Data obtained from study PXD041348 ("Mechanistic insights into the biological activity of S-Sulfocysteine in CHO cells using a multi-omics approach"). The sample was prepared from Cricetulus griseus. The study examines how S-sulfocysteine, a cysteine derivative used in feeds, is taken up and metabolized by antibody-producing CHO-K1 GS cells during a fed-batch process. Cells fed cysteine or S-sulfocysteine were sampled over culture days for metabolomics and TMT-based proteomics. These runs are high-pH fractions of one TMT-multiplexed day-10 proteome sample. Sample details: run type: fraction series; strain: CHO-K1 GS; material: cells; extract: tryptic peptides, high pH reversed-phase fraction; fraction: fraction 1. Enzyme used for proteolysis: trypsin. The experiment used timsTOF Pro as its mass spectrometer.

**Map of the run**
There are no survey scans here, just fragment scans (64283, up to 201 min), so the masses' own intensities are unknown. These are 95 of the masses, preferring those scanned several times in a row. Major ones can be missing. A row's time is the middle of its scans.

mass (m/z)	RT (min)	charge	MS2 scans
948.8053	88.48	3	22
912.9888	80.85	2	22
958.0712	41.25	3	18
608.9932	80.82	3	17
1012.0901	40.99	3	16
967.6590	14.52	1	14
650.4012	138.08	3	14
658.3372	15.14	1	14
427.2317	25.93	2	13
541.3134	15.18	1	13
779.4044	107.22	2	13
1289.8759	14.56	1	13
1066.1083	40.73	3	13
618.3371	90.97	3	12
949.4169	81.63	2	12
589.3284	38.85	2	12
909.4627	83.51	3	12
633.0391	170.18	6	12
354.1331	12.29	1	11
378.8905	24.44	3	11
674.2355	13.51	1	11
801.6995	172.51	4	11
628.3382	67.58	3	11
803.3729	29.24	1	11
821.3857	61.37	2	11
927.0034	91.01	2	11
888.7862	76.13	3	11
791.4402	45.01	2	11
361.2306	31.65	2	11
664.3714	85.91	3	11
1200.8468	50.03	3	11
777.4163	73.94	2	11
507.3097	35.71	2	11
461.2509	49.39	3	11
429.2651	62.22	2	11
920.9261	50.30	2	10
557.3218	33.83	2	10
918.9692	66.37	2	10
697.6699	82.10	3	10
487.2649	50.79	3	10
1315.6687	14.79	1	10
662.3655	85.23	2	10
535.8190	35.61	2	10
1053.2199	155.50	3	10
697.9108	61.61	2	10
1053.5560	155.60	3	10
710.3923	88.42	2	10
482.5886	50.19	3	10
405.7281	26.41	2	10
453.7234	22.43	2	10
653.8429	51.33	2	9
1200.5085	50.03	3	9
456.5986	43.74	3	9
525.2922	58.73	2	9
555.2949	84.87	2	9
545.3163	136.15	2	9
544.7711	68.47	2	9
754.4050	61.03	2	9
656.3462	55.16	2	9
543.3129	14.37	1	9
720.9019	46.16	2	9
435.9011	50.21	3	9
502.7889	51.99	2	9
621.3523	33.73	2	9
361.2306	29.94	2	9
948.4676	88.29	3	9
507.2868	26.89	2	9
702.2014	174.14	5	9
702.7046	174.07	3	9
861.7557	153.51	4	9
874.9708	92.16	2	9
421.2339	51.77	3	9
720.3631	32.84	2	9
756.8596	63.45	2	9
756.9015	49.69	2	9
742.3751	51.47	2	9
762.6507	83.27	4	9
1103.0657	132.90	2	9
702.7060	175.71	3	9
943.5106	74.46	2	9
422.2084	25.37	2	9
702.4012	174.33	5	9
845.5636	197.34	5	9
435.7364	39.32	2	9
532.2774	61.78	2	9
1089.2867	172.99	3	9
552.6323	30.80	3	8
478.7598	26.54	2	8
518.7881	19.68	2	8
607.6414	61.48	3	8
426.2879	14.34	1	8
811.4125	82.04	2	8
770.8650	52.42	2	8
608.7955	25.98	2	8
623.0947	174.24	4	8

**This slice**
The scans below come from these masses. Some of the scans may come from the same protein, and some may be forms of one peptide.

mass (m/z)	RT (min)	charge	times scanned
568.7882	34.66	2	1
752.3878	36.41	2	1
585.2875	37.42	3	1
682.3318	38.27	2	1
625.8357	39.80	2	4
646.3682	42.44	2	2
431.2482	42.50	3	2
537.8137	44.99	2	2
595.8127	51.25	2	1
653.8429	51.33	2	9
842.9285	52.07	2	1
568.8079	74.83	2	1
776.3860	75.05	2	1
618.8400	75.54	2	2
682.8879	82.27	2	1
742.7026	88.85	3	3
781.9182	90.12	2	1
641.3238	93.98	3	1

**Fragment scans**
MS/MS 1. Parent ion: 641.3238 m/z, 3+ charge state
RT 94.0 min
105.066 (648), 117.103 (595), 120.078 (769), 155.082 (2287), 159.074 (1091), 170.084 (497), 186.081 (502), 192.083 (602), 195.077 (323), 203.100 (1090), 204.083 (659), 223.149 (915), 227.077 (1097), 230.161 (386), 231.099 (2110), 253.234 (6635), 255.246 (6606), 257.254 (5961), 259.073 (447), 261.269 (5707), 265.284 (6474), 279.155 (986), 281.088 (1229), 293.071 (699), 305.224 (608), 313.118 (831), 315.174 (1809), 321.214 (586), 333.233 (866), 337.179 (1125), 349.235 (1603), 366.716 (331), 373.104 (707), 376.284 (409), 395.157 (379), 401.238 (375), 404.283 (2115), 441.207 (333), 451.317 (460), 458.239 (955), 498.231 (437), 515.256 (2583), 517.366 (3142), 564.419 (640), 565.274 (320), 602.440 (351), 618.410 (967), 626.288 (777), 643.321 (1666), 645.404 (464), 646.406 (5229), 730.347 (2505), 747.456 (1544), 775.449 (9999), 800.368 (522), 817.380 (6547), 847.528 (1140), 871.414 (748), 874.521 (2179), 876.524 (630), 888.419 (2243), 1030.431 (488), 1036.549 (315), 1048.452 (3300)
Candidate: [TMTpro]-VLEEVC[Carbamidomethyl]ASSQGPADR
Probability: 0.99
Close rivals: none
Source protein: RRP12-like protein (I79_003416, G3GZW7)
Identified fragments: int(GP) at 155.082, a1 at 376.284, b1 at 404.283, y4-17 at 441.207, y4 at 458.239, y5-17 at 498.231, y5 at 515.256, b2 at 517.366, a3 at 618.410, y6-17 at 626.288, y6 at 643.321, b3 at 646.406, y7 at 730.347, a4 at 747.456, b4 at 775.449, y8 at 817.380, b5 at 874.521, y9 at 888.419, y10-18 at 1030.431, y10 at 1048.452

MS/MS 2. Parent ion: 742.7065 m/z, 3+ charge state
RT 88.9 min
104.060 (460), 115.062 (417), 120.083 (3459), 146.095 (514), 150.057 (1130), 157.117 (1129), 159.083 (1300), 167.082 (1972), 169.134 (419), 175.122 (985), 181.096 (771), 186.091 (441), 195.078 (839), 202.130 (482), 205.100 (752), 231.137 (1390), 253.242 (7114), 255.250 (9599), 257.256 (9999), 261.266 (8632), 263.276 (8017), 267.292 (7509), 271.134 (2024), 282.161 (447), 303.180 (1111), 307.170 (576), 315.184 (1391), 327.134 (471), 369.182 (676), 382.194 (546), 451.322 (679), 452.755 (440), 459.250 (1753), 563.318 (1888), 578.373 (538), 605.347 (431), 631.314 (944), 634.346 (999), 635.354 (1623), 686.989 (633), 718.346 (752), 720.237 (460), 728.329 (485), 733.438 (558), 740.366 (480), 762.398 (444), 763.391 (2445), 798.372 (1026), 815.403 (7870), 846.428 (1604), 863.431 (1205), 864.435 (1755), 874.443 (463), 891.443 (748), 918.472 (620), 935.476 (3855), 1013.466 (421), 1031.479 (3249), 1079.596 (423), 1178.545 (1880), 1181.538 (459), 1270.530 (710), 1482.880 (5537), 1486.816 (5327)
Candidate: [TMTpro]-NSGAETALFSEPSAQEQR
Probability: 0.99
Close rivals: none
Source protein: NHS-like protein 1 isoform X4 (Nhsl1, A0A9J7K3M8)
Identified fragments: immonium F at 120.083, y1 at 175.122, y2 at 303.180, b3 at 563.318, y5 at 631.314, b4 at 634.346, y6 at 718.346, b5 at 763.391, y7-17 at 798.372, y7 at 815.403, b6-18 at 846.428, b6 at 864.435, b7 at 935.476, y9-18 at 1013.466, y9 at 1031.479, y10 at 1178.545

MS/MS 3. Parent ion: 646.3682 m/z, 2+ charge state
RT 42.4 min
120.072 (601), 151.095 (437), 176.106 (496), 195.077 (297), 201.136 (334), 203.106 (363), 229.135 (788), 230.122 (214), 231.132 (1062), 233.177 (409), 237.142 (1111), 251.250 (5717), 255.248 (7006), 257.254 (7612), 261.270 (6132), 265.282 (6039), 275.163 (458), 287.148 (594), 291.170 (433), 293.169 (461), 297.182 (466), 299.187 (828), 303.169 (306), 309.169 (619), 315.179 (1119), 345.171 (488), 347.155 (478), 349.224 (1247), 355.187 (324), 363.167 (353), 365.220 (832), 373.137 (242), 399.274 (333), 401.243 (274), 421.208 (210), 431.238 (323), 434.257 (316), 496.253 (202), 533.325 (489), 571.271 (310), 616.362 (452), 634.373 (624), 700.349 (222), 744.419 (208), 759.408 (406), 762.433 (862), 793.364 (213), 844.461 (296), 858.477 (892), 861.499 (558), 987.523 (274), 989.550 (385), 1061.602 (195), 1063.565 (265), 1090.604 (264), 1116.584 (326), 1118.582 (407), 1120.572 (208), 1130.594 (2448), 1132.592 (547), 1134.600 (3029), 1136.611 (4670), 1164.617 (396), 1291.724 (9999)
Candidate: [TMTpro]-EVTQVQQR
Probability: 0.90
Close rivals: none
Source protein: MKI67 FHA domain-interacting nucleolar phosphoprotein (Nifk, G3H134)
Identified fragments: y3 at 431.238, b1 at 434.257, b2 at 533.325, b3-18 at 616.362, b3 at 634.373, b4-18 at 744.419, y6 at 759.408, b4 at 762.433, y7 at 858.477, b5 at 861.499, b6 at 989.550, prec at 1291.724

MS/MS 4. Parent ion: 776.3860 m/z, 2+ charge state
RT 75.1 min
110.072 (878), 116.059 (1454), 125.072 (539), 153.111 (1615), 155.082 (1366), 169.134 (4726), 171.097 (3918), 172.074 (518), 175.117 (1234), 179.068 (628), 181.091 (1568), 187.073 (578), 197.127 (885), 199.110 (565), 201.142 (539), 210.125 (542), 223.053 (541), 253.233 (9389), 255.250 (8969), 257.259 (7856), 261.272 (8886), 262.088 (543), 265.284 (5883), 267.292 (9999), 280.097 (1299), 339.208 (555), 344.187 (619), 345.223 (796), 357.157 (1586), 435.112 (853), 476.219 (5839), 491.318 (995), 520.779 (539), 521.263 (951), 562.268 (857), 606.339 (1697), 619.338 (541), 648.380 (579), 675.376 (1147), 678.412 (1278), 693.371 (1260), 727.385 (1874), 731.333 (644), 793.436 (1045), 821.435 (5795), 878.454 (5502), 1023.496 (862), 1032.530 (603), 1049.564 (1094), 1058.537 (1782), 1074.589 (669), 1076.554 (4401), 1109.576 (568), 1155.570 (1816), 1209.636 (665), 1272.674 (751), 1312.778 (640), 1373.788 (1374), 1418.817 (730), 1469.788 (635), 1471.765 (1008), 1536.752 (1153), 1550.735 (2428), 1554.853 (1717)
Candidate: [TMTpro]-SVDSQGPTPVC[Carbamidomethyl]T
Probability: 0.99
Close rivals: none
Source protein: MKI67 FHA domain-interacting nucleolar phosphoprotein (Nifk, G3H134)
Identified fragments: y2-18 at 262.088, y2 at 280.097, int(PVC[Carbamidomethyl]) at 357.157, y4 at 476.219, b2 at 491.318, b3 at 606.339, b4-18 at 675.376, b4 at 693.371, y7 at 731.333, a5 at 793.436, b5 at 821.435, b6 at 878.454, b8-18 at 1058.537, b8 at 1076.554, b10 at 1272.674

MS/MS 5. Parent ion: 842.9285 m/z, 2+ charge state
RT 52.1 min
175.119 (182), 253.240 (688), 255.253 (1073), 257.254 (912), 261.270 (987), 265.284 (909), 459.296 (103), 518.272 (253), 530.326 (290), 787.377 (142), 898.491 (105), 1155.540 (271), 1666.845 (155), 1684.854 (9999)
Candidate: [TMTpro]-PGAPEAAPGDGAGASR
Probability: 0.90
Close rivals: none
Source protein: Rho-associated protein kinase (Rock2, A0A8C2MBP2)
Identified fragments: y1 at 175.119, b2 at 459.296, y6 at 518.272, b3 at 530.326, y9 at 787.377, b7 at 898.491, y13 at 1155.540, prec at 1684.854

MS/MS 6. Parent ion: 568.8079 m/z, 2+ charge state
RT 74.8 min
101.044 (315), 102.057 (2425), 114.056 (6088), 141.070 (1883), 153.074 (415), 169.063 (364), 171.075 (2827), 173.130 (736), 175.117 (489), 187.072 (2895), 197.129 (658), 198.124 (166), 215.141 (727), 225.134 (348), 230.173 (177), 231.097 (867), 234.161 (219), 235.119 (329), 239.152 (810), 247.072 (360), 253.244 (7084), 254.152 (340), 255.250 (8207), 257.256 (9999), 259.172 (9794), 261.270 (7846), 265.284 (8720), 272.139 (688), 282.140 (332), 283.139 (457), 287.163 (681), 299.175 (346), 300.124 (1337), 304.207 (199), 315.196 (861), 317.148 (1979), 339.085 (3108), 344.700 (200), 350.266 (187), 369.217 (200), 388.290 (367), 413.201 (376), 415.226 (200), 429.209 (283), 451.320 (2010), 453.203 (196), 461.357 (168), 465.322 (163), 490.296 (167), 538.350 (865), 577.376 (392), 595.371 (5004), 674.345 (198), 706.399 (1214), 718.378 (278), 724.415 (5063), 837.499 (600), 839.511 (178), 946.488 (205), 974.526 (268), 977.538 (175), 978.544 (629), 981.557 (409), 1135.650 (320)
Candidate: [Acetyl]-AGELEGSK[TMTpro]
Probability: 0.99
Close rivals: none
Source protein: COMM domain-containing protein 1 (Commd1, G3HDR1)
Identified fragments: b1 at 114.056, b2 at 171.075, b3 at 300.124, b4 at 413.201, y1 at 451.320, y2 at 538.350, y3 at 595.371, y4-18 at 706.399, y4 at 724.415, y5 at 837.499

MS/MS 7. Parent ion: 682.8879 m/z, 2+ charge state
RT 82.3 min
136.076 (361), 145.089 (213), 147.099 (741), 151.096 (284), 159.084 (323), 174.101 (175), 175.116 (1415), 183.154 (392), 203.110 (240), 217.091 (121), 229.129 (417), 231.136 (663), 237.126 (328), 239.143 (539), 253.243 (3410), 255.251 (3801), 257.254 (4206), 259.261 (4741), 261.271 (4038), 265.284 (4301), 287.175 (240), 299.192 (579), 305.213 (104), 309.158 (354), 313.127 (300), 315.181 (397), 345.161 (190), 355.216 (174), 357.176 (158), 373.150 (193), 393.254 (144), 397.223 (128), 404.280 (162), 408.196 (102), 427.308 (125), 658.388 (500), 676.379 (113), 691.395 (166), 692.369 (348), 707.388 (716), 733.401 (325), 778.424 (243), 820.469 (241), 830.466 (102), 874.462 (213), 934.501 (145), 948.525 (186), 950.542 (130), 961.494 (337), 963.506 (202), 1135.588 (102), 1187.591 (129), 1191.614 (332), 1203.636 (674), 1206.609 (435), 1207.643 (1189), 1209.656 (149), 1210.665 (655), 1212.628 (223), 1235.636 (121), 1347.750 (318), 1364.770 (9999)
Candidate: [TMTpro]-VSSELQIER
Probability: 0.80
Close rivals: none
Source protein: peptidylprolyl isomerase (Fkbp9, G3HMQ0), if the peptide is right
Identified fragments: y1 at 175.116, whole tag at 305.213, b1 at 404.280, y5 at 658.388, b4 at 707.388, b5 at 820.469, y7 at 874.462, b6 at 948.525, y8 at 961.494, prec at 1364.770

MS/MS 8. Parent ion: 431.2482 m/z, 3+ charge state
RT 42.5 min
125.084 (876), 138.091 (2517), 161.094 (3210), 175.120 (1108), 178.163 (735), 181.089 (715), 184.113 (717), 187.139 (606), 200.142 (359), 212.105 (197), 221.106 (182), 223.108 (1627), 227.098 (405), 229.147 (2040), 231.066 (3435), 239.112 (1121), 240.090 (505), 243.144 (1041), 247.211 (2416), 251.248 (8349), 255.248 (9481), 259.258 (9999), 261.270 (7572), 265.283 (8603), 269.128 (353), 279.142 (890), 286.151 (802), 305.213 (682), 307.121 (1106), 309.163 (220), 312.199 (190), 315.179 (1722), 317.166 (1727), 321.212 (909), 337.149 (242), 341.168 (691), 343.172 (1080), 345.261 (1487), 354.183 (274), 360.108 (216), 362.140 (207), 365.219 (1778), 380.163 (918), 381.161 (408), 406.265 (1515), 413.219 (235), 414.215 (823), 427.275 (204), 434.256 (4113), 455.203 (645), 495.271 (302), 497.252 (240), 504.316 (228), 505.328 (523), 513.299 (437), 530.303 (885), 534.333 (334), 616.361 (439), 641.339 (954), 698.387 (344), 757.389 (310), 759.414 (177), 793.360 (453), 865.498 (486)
Candidate: [TMTpro]-EVTQVQQR
Probability: 0.90
Close rivals: none
Source protein: MKI67 FHA domain-interacting nucleolar phosphoprotein (Nifk, G3H134)
Identified fragments: y1 at 175.120, y2-17 at 286.151, whole tag at 305.213, a1 at 406.265, y3-17 at 414.215, b1 at 434.256, a2 at 505.328, y4 at 530.303, b3-18 at 616.361, y5-17 at 641.339, y6 at 759.414

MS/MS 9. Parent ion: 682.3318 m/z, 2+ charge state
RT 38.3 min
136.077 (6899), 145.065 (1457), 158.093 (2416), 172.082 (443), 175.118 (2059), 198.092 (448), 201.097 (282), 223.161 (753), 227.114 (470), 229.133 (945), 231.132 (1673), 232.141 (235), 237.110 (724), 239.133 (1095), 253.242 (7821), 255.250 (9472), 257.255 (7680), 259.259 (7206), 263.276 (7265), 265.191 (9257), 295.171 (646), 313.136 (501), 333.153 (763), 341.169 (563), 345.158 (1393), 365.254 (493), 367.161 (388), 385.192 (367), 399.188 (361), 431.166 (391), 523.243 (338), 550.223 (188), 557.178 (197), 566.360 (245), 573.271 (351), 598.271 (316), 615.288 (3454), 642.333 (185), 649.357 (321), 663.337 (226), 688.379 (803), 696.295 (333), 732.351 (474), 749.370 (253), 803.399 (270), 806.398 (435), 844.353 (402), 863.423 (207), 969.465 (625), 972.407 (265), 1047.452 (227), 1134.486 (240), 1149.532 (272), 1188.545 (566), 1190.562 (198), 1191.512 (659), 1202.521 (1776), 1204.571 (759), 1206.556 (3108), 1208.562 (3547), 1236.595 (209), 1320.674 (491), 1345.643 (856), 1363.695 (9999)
Candidate: [TMTpro]-SQGGDGYYGR
Probability: 0.99
Close rivals: none
Source protein: Rho-associated protein kinase (Rock2, A0A8C2MBP2)
Identified fragments: immonium Y at 136.077, y1-17 at 158.093, y1 at 175.118, y2 at 232.141, y5-17 at 598.271, y5 at 615.288, b5-17 at 732.351, b5 at 749.370, b6 at 806.398, y8 at 844.353, b7 at 969.465, y9 at 972.407

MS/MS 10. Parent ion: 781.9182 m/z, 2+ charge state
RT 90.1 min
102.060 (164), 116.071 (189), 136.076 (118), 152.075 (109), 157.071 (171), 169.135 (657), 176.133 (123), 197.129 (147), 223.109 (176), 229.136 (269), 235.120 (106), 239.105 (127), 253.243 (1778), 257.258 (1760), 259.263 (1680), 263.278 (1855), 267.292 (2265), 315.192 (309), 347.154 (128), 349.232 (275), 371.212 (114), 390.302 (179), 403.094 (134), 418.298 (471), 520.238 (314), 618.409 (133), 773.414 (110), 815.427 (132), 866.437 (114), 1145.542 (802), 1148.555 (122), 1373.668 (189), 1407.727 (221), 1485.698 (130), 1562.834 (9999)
Candidate: [TMTpro]-IPVSNLDEESR
Probability: 0.60
Close rivals: none
Source protein: NHS-like protein 1 isoform X4 (Nhsl1, A0A9J7K3M8), if the peptide is right
Identified fragments: a1 at 390.302, b1 at 418.298, y4 at 520.238, prec-17^2 at 773.414, y10 at 1145.542, prec at 1562.834

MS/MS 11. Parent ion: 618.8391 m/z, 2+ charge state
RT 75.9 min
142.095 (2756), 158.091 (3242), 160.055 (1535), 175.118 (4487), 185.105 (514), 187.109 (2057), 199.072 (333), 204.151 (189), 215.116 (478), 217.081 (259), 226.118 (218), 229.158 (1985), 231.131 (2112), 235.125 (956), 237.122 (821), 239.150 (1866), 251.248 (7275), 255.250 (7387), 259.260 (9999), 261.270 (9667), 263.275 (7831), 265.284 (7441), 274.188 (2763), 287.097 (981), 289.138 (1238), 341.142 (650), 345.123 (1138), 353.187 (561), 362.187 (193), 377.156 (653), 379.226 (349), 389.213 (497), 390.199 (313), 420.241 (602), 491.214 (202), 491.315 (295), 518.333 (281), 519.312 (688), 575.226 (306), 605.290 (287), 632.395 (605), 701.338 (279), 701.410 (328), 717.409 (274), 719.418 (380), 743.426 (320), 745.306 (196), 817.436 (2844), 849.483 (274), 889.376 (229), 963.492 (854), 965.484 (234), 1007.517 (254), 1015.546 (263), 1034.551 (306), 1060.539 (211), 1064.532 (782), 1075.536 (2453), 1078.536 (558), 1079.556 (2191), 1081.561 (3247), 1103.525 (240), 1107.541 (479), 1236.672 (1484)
Candidate: [TMTpro]-DVLSEDVR
Probability: 0.99
Close rivals: none
Source protein: Rho-associated protein kinase (Rock2, A0A8C2MBP2)
Identified fragments: y1-17 at 158.091, y1 at 175.118, y2 at 274.188, y3 at 389.213, b1 at 420.241, a2 at 491.315, b2 at 519.312, y5 at 605.290, b3 at 632.395, y6-17 at 701.338, b4-18 at 701.410, b4 at 719.418, y7 at 817.436, b6 at 963.492, prec at 1236.672

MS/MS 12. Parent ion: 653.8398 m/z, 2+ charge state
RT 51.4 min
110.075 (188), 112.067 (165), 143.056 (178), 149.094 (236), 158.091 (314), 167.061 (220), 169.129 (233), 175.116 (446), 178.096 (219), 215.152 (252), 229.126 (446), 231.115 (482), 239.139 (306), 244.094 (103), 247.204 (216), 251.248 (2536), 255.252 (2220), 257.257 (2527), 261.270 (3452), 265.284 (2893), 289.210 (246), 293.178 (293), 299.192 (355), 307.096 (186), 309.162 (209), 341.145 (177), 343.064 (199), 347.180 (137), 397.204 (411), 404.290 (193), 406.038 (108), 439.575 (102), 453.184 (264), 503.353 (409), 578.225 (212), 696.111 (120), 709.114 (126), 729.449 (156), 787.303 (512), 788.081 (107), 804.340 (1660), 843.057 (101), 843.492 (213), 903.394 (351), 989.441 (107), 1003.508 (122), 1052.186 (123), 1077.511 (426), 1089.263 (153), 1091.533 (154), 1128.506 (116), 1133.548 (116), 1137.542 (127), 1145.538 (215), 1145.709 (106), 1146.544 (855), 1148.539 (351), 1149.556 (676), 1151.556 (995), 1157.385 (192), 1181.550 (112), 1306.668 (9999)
Candidate: [TMTpro]-VVPENC[Carbamidomethyl]ER
Probability: 0.90
Close rivals: none
Source protein: peptidylprolyl isomerase (Fkbp9, G3HMQ0)
Identified fragments: y1-17 at 158.091, y1 at 175.116, b1 at 404.290, b2 at 503.353, y4 at 578.225, b4 at 729.449, y6-17 at 787.303, y6 at 804.340, b5 at 843.492, y7 at 903.394, b6 at 1003.508

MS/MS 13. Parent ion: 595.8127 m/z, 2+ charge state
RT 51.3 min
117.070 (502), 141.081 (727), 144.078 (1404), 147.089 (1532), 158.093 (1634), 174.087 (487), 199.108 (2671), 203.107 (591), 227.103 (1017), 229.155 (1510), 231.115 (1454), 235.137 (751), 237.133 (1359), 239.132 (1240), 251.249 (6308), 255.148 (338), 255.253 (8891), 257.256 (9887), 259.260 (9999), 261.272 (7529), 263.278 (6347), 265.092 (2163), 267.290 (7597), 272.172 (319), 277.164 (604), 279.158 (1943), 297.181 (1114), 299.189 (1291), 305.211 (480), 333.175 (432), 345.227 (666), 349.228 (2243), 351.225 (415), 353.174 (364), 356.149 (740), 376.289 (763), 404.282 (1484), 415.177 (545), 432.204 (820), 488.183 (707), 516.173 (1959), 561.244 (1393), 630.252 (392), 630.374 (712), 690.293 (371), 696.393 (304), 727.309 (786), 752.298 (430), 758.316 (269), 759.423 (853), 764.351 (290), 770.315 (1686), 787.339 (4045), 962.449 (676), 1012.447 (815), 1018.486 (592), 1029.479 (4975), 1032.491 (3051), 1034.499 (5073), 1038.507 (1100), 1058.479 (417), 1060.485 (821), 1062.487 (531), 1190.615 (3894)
Candidate: [TMTpro]-VPEEC[Carbamidomethyl]PR
Probability: 0.85
Close rivals: none
Source protein: peptidylprolyl isomerase (Fkbp9, G3HMQ0)
Identified fragments: y1-17 at 158.093, y2-17 at 255.148, y2 at 272.172, a1 at 376.289, b1 at 404.282, y3-17 at 415.177, y3 at 432.204, y4 at 561.244, b3 at 630.374, y5 at 690.293, b4 at 759.423, y6-17 at 770.315, y6 at 787.339, prec at 1190.615

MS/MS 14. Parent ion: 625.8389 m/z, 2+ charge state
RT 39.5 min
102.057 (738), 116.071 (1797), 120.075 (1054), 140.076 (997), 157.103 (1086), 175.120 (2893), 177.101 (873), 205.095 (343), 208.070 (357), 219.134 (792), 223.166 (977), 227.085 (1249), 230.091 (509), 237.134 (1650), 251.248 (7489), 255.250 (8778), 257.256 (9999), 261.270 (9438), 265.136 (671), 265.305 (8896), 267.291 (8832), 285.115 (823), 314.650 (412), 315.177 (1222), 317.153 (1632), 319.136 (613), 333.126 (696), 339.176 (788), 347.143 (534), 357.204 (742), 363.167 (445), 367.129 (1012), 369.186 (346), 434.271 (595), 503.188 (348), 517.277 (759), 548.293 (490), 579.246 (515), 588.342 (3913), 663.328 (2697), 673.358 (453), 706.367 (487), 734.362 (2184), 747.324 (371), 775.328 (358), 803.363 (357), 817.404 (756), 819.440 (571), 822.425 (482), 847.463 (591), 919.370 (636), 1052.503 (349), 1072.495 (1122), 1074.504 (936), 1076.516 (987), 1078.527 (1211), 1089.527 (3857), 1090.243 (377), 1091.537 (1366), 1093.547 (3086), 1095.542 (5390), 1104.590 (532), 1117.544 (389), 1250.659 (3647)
Candidate: [TMTpro]-ENDAIQTR
Probability: 0.90
Close rivals: none
Source protein: Rho-associated protein kinase (Rock2, A0A8C2MBP2)
Identified fragments: y1 at 175.120, b2 at 548.293, y5 at 588.342, b3 at 663.328, a4 at 706.367, b4 at 734.362, y7 at 817.404, b5 at 847.463, prec at 1250.659

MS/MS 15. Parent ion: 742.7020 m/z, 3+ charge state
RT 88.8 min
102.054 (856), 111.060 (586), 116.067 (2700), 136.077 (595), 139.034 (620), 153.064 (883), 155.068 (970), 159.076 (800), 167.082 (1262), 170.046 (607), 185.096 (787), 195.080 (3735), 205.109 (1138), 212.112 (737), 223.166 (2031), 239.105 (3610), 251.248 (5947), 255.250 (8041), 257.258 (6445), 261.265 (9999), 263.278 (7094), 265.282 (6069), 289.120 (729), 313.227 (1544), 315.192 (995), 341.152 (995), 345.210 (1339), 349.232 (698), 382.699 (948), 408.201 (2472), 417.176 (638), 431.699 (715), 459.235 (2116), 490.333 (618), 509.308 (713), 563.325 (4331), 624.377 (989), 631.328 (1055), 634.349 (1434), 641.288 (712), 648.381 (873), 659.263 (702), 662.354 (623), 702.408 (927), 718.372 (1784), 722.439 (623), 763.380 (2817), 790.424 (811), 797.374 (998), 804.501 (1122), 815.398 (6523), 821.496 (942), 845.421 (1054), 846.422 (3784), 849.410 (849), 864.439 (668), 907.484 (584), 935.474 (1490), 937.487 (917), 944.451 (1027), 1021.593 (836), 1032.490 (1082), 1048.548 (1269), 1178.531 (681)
Same precursor as scan 2 and at about the same time. The peaks in common include that scan's b4, b5, b6, b7, y5, y7 and y10.
Candidate: [TMTpro]-NSGAETALFSEPSAQEQR
Probability: 0.90
Close rivals: none
Source protein: NHS-like protein 1 isoform X4 (Nhsl1, A0A9J7K3M8)
Identified fragments: immonium E at 102.054, y7^2 at 408.201, y5 at 631.328, b4 at 634.349, b5 at 763.380, y7 at 815.398, b6-18 at 846.422, b6 at 864.439, a7 at 907.484, b7 at 935.474, y8 at 944.451, b8 at 1048.548, y10 at 1178.531

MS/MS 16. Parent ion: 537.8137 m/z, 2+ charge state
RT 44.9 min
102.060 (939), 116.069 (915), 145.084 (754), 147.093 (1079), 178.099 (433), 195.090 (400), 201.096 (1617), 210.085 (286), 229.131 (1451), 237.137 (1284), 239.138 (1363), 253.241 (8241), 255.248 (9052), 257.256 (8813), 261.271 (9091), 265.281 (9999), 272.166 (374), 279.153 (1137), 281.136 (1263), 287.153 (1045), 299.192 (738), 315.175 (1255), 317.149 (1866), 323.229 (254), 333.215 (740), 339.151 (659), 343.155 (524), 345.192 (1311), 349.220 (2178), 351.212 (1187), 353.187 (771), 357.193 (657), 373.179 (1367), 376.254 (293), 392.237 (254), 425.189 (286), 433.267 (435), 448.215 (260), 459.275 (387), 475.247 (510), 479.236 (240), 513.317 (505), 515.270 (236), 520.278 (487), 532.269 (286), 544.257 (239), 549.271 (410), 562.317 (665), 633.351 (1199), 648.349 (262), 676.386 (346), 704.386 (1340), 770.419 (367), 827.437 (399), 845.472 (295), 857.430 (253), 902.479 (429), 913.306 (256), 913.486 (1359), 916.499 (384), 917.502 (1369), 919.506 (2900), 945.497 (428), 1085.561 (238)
Candidate: [TMTpro]-AGEAAVPR
Probability: 0.55
Close rivals: none
Source protein: RRP12-like protein (I79_003416, G3GZW7), if the peptide is right
Identified fragments: b1 at 376.254, b2 at 433.267, y5 at 513.317, b3 at 562.317, b4 at 633.351, b5 at 704.386

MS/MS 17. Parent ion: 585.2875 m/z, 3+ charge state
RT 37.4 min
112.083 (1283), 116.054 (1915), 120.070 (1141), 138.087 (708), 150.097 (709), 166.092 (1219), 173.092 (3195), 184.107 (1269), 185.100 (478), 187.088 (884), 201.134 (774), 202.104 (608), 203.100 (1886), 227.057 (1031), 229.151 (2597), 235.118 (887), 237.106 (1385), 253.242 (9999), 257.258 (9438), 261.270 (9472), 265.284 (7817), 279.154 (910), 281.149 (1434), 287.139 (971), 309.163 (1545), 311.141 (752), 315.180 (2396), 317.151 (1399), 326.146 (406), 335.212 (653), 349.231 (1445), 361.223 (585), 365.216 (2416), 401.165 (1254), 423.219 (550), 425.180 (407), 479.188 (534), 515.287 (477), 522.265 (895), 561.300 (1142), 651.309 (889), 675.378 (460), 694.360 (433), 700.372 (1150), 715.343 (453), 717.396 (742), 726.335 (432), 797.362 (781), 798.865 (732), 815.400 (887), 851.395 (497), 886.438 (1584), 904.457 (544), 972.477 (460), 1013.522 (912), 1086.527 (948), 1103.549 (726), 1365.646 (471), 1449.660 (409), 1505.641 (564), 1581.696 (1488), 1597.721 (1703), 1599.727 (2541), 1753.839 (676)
Candidate: [TMTpro]-GC[Carbamidomethyl]EAEADRAEVSR
Probability: 0.90
Close rivals: none
Source protein: RRP12-like protein (I79_003416, G3GZW7)
Identified fragments: y5^2 at 281.149, y3 at 361.223, b2 at 522.265, y5 at 561.300, b3 at 651.309, y6-17 at 700.372, y6 at 717.396, y7-17 at 815.400, b5 at 851.395, y8-17 at 886.438, y10-17 at 1086.527, y10 at 1103.549, prec at 1753.839

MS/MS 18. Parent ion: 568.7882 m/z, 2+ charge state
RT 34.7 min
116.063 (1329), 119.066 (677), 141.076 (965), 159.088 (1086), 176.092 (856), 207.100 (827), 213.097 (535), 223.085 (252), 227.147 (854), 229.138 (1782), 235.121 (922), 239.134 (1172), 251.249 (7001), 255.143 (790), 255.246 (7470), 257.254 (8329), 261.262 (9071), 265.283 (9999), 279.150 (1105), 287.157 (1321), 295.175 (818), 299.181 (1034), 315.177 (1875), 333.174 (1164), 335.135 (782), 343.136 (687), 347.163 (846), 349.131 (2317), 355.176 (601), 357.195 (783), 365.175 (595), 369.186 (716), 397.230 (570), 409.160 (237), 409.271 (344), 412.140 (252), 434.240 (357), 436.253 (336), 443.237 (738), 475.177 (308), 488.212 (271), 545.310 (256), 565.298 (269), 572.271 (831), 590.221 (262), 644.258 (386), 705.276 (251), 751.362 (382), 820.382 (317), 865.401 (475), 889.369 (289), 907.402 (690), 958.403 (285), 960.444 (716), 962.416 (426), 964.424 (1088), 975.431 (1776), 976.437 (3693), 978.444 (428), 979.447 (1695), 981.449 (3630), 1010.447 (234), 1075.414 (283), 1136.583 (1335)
Candidate: [TMTpro]-MEEGNPR
Probability: 0.90
Close rivals: none
Source protein: Serine incorporator 3 isoform X3 (Serinc3, A0A9J7GCC1)
Identified fragments: y2-17 at 255.143, y3-17 at 369.186, b1 at 436.253, y4 at 443.237, b2 at 565.298, y5 at 572.271, b4 at 751.362, b5 at 865.401

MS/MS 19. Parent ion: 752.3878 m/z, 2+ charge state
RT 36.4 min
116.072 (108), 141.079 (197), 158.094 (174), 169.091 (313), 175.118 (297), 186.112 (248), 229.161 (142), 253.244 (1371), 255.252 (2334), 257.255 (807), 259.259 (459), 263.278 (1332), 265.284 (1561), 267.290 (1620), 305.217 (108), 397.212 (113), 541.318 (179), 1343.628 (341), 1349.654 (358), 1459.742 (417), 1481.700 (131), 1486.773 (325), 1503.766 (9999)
Candidate: [TMTpro]-EEGQNTPTPAR
Probability: 0.60
Close rivals: none
Source protein: MKI67 FHA domain-interacting nucleolar phosphoprotein (Nifk, G3H134), if the peptide is right
Identified fragments: y1-17 at 158.094, y1 at 175.118, whole tag at 305.217, y5 at 541.318, prec at 1503.766

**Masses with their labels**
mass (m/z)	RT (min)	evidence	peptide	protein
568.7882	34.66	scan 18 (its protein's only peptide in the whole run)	[TMTpro]-MEEGNPR	Serinc3 (rests on one peptide)
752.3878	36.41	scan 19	[TMTpro]-EEGQNTPTPAR (uncertain)	Nifk, if the peptide is right
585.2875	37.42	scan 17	[TMTpro]-GC[Carbamidomethyl]EAEADRAEVSR	RRP12-like protein (G3GZW7)
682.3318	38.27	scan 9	[TMTpro]-SQGGDGYYGR	Rock2
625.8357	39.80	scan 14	[TMTpro]-ENDAIQTR	Rock2
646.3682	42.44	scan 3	[TMTpro]-EVTQVQQR	Nifk
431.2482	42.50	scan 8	[TMTpro]-EVTQVQQR	Nifk
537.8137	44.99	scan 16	[TMTpro]-AGEAAVPR (uncertain)	RRP12-like protein (G3GZW7), if the peptide is right
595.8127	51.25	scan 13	[TMTpro]-VPEEC[Carbamidomethyl]PR	Fkbp9
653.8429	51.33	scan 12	[TMTpro]-VVPENC[Carbamidomethyl]ER	Fkbp9
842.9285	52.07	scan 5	[TMTpro]-PGAPEAAPGDGAGASR	Rock2
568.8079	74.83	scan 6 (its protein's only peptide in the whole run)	[Acetyl]-AGELEGSK[TMTpro]	Commd1 (rests on one peptide)
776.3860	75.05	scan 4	[TMTpro]-SVDSQGPTPVC[Carbamidomethyl]T	Nifk
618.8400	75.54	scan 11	[TMTpro]-DVLSEDVR	Rock2
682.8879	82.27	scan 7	[TMTpro]-VSSELQIER (uncertain)	Fkbp9, if the peptide is right
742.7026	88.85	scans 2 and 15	[TMTpro]-NSGAETALFSEPSAQEQR	Nhsl1
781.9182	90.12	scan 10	[TMTpro]-IPVSNLDEESR (uncertain)	Nhsl1, if the peptide is right
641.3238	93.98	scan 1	[TMTpro]-VLEEVC[Carbamidomethyl]ASSQGPADR	RRP12-like protein (G3GZW7)

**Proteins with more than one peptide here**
- Scans 1 and 17: 2 peptides of RRP12-like protein (I79_003416, G3GZW7). These scans cover residues 770-782 and 892-906 of its 1390 residues. Scan 16 may belong here too.
- Scans 3, 4 and 8: 2 peptides of MKI67 FHA domain-interacting nucleolar phosphoprotein (Nifk, G3H134). These scans cover residues 25-32 and 254-265 of its 321 residues. Scan 19 may belong here too.
- Scans 5, 9, 11 and 14: 4 peptides of Rho-associated protein kinase (Rock2, A0A8C2MBP2). These scans cover residues 11-26, 264-273, 430-437 and 783-790 of its 1388 residues.
- Scans 12 and 13: 2 peptides of peptidylprolyl isomerase (Fkbp9, G3HMQ0). These scans cover residues 43-49 and 266-273 of its 570 residues. Scan 7 may belong here too.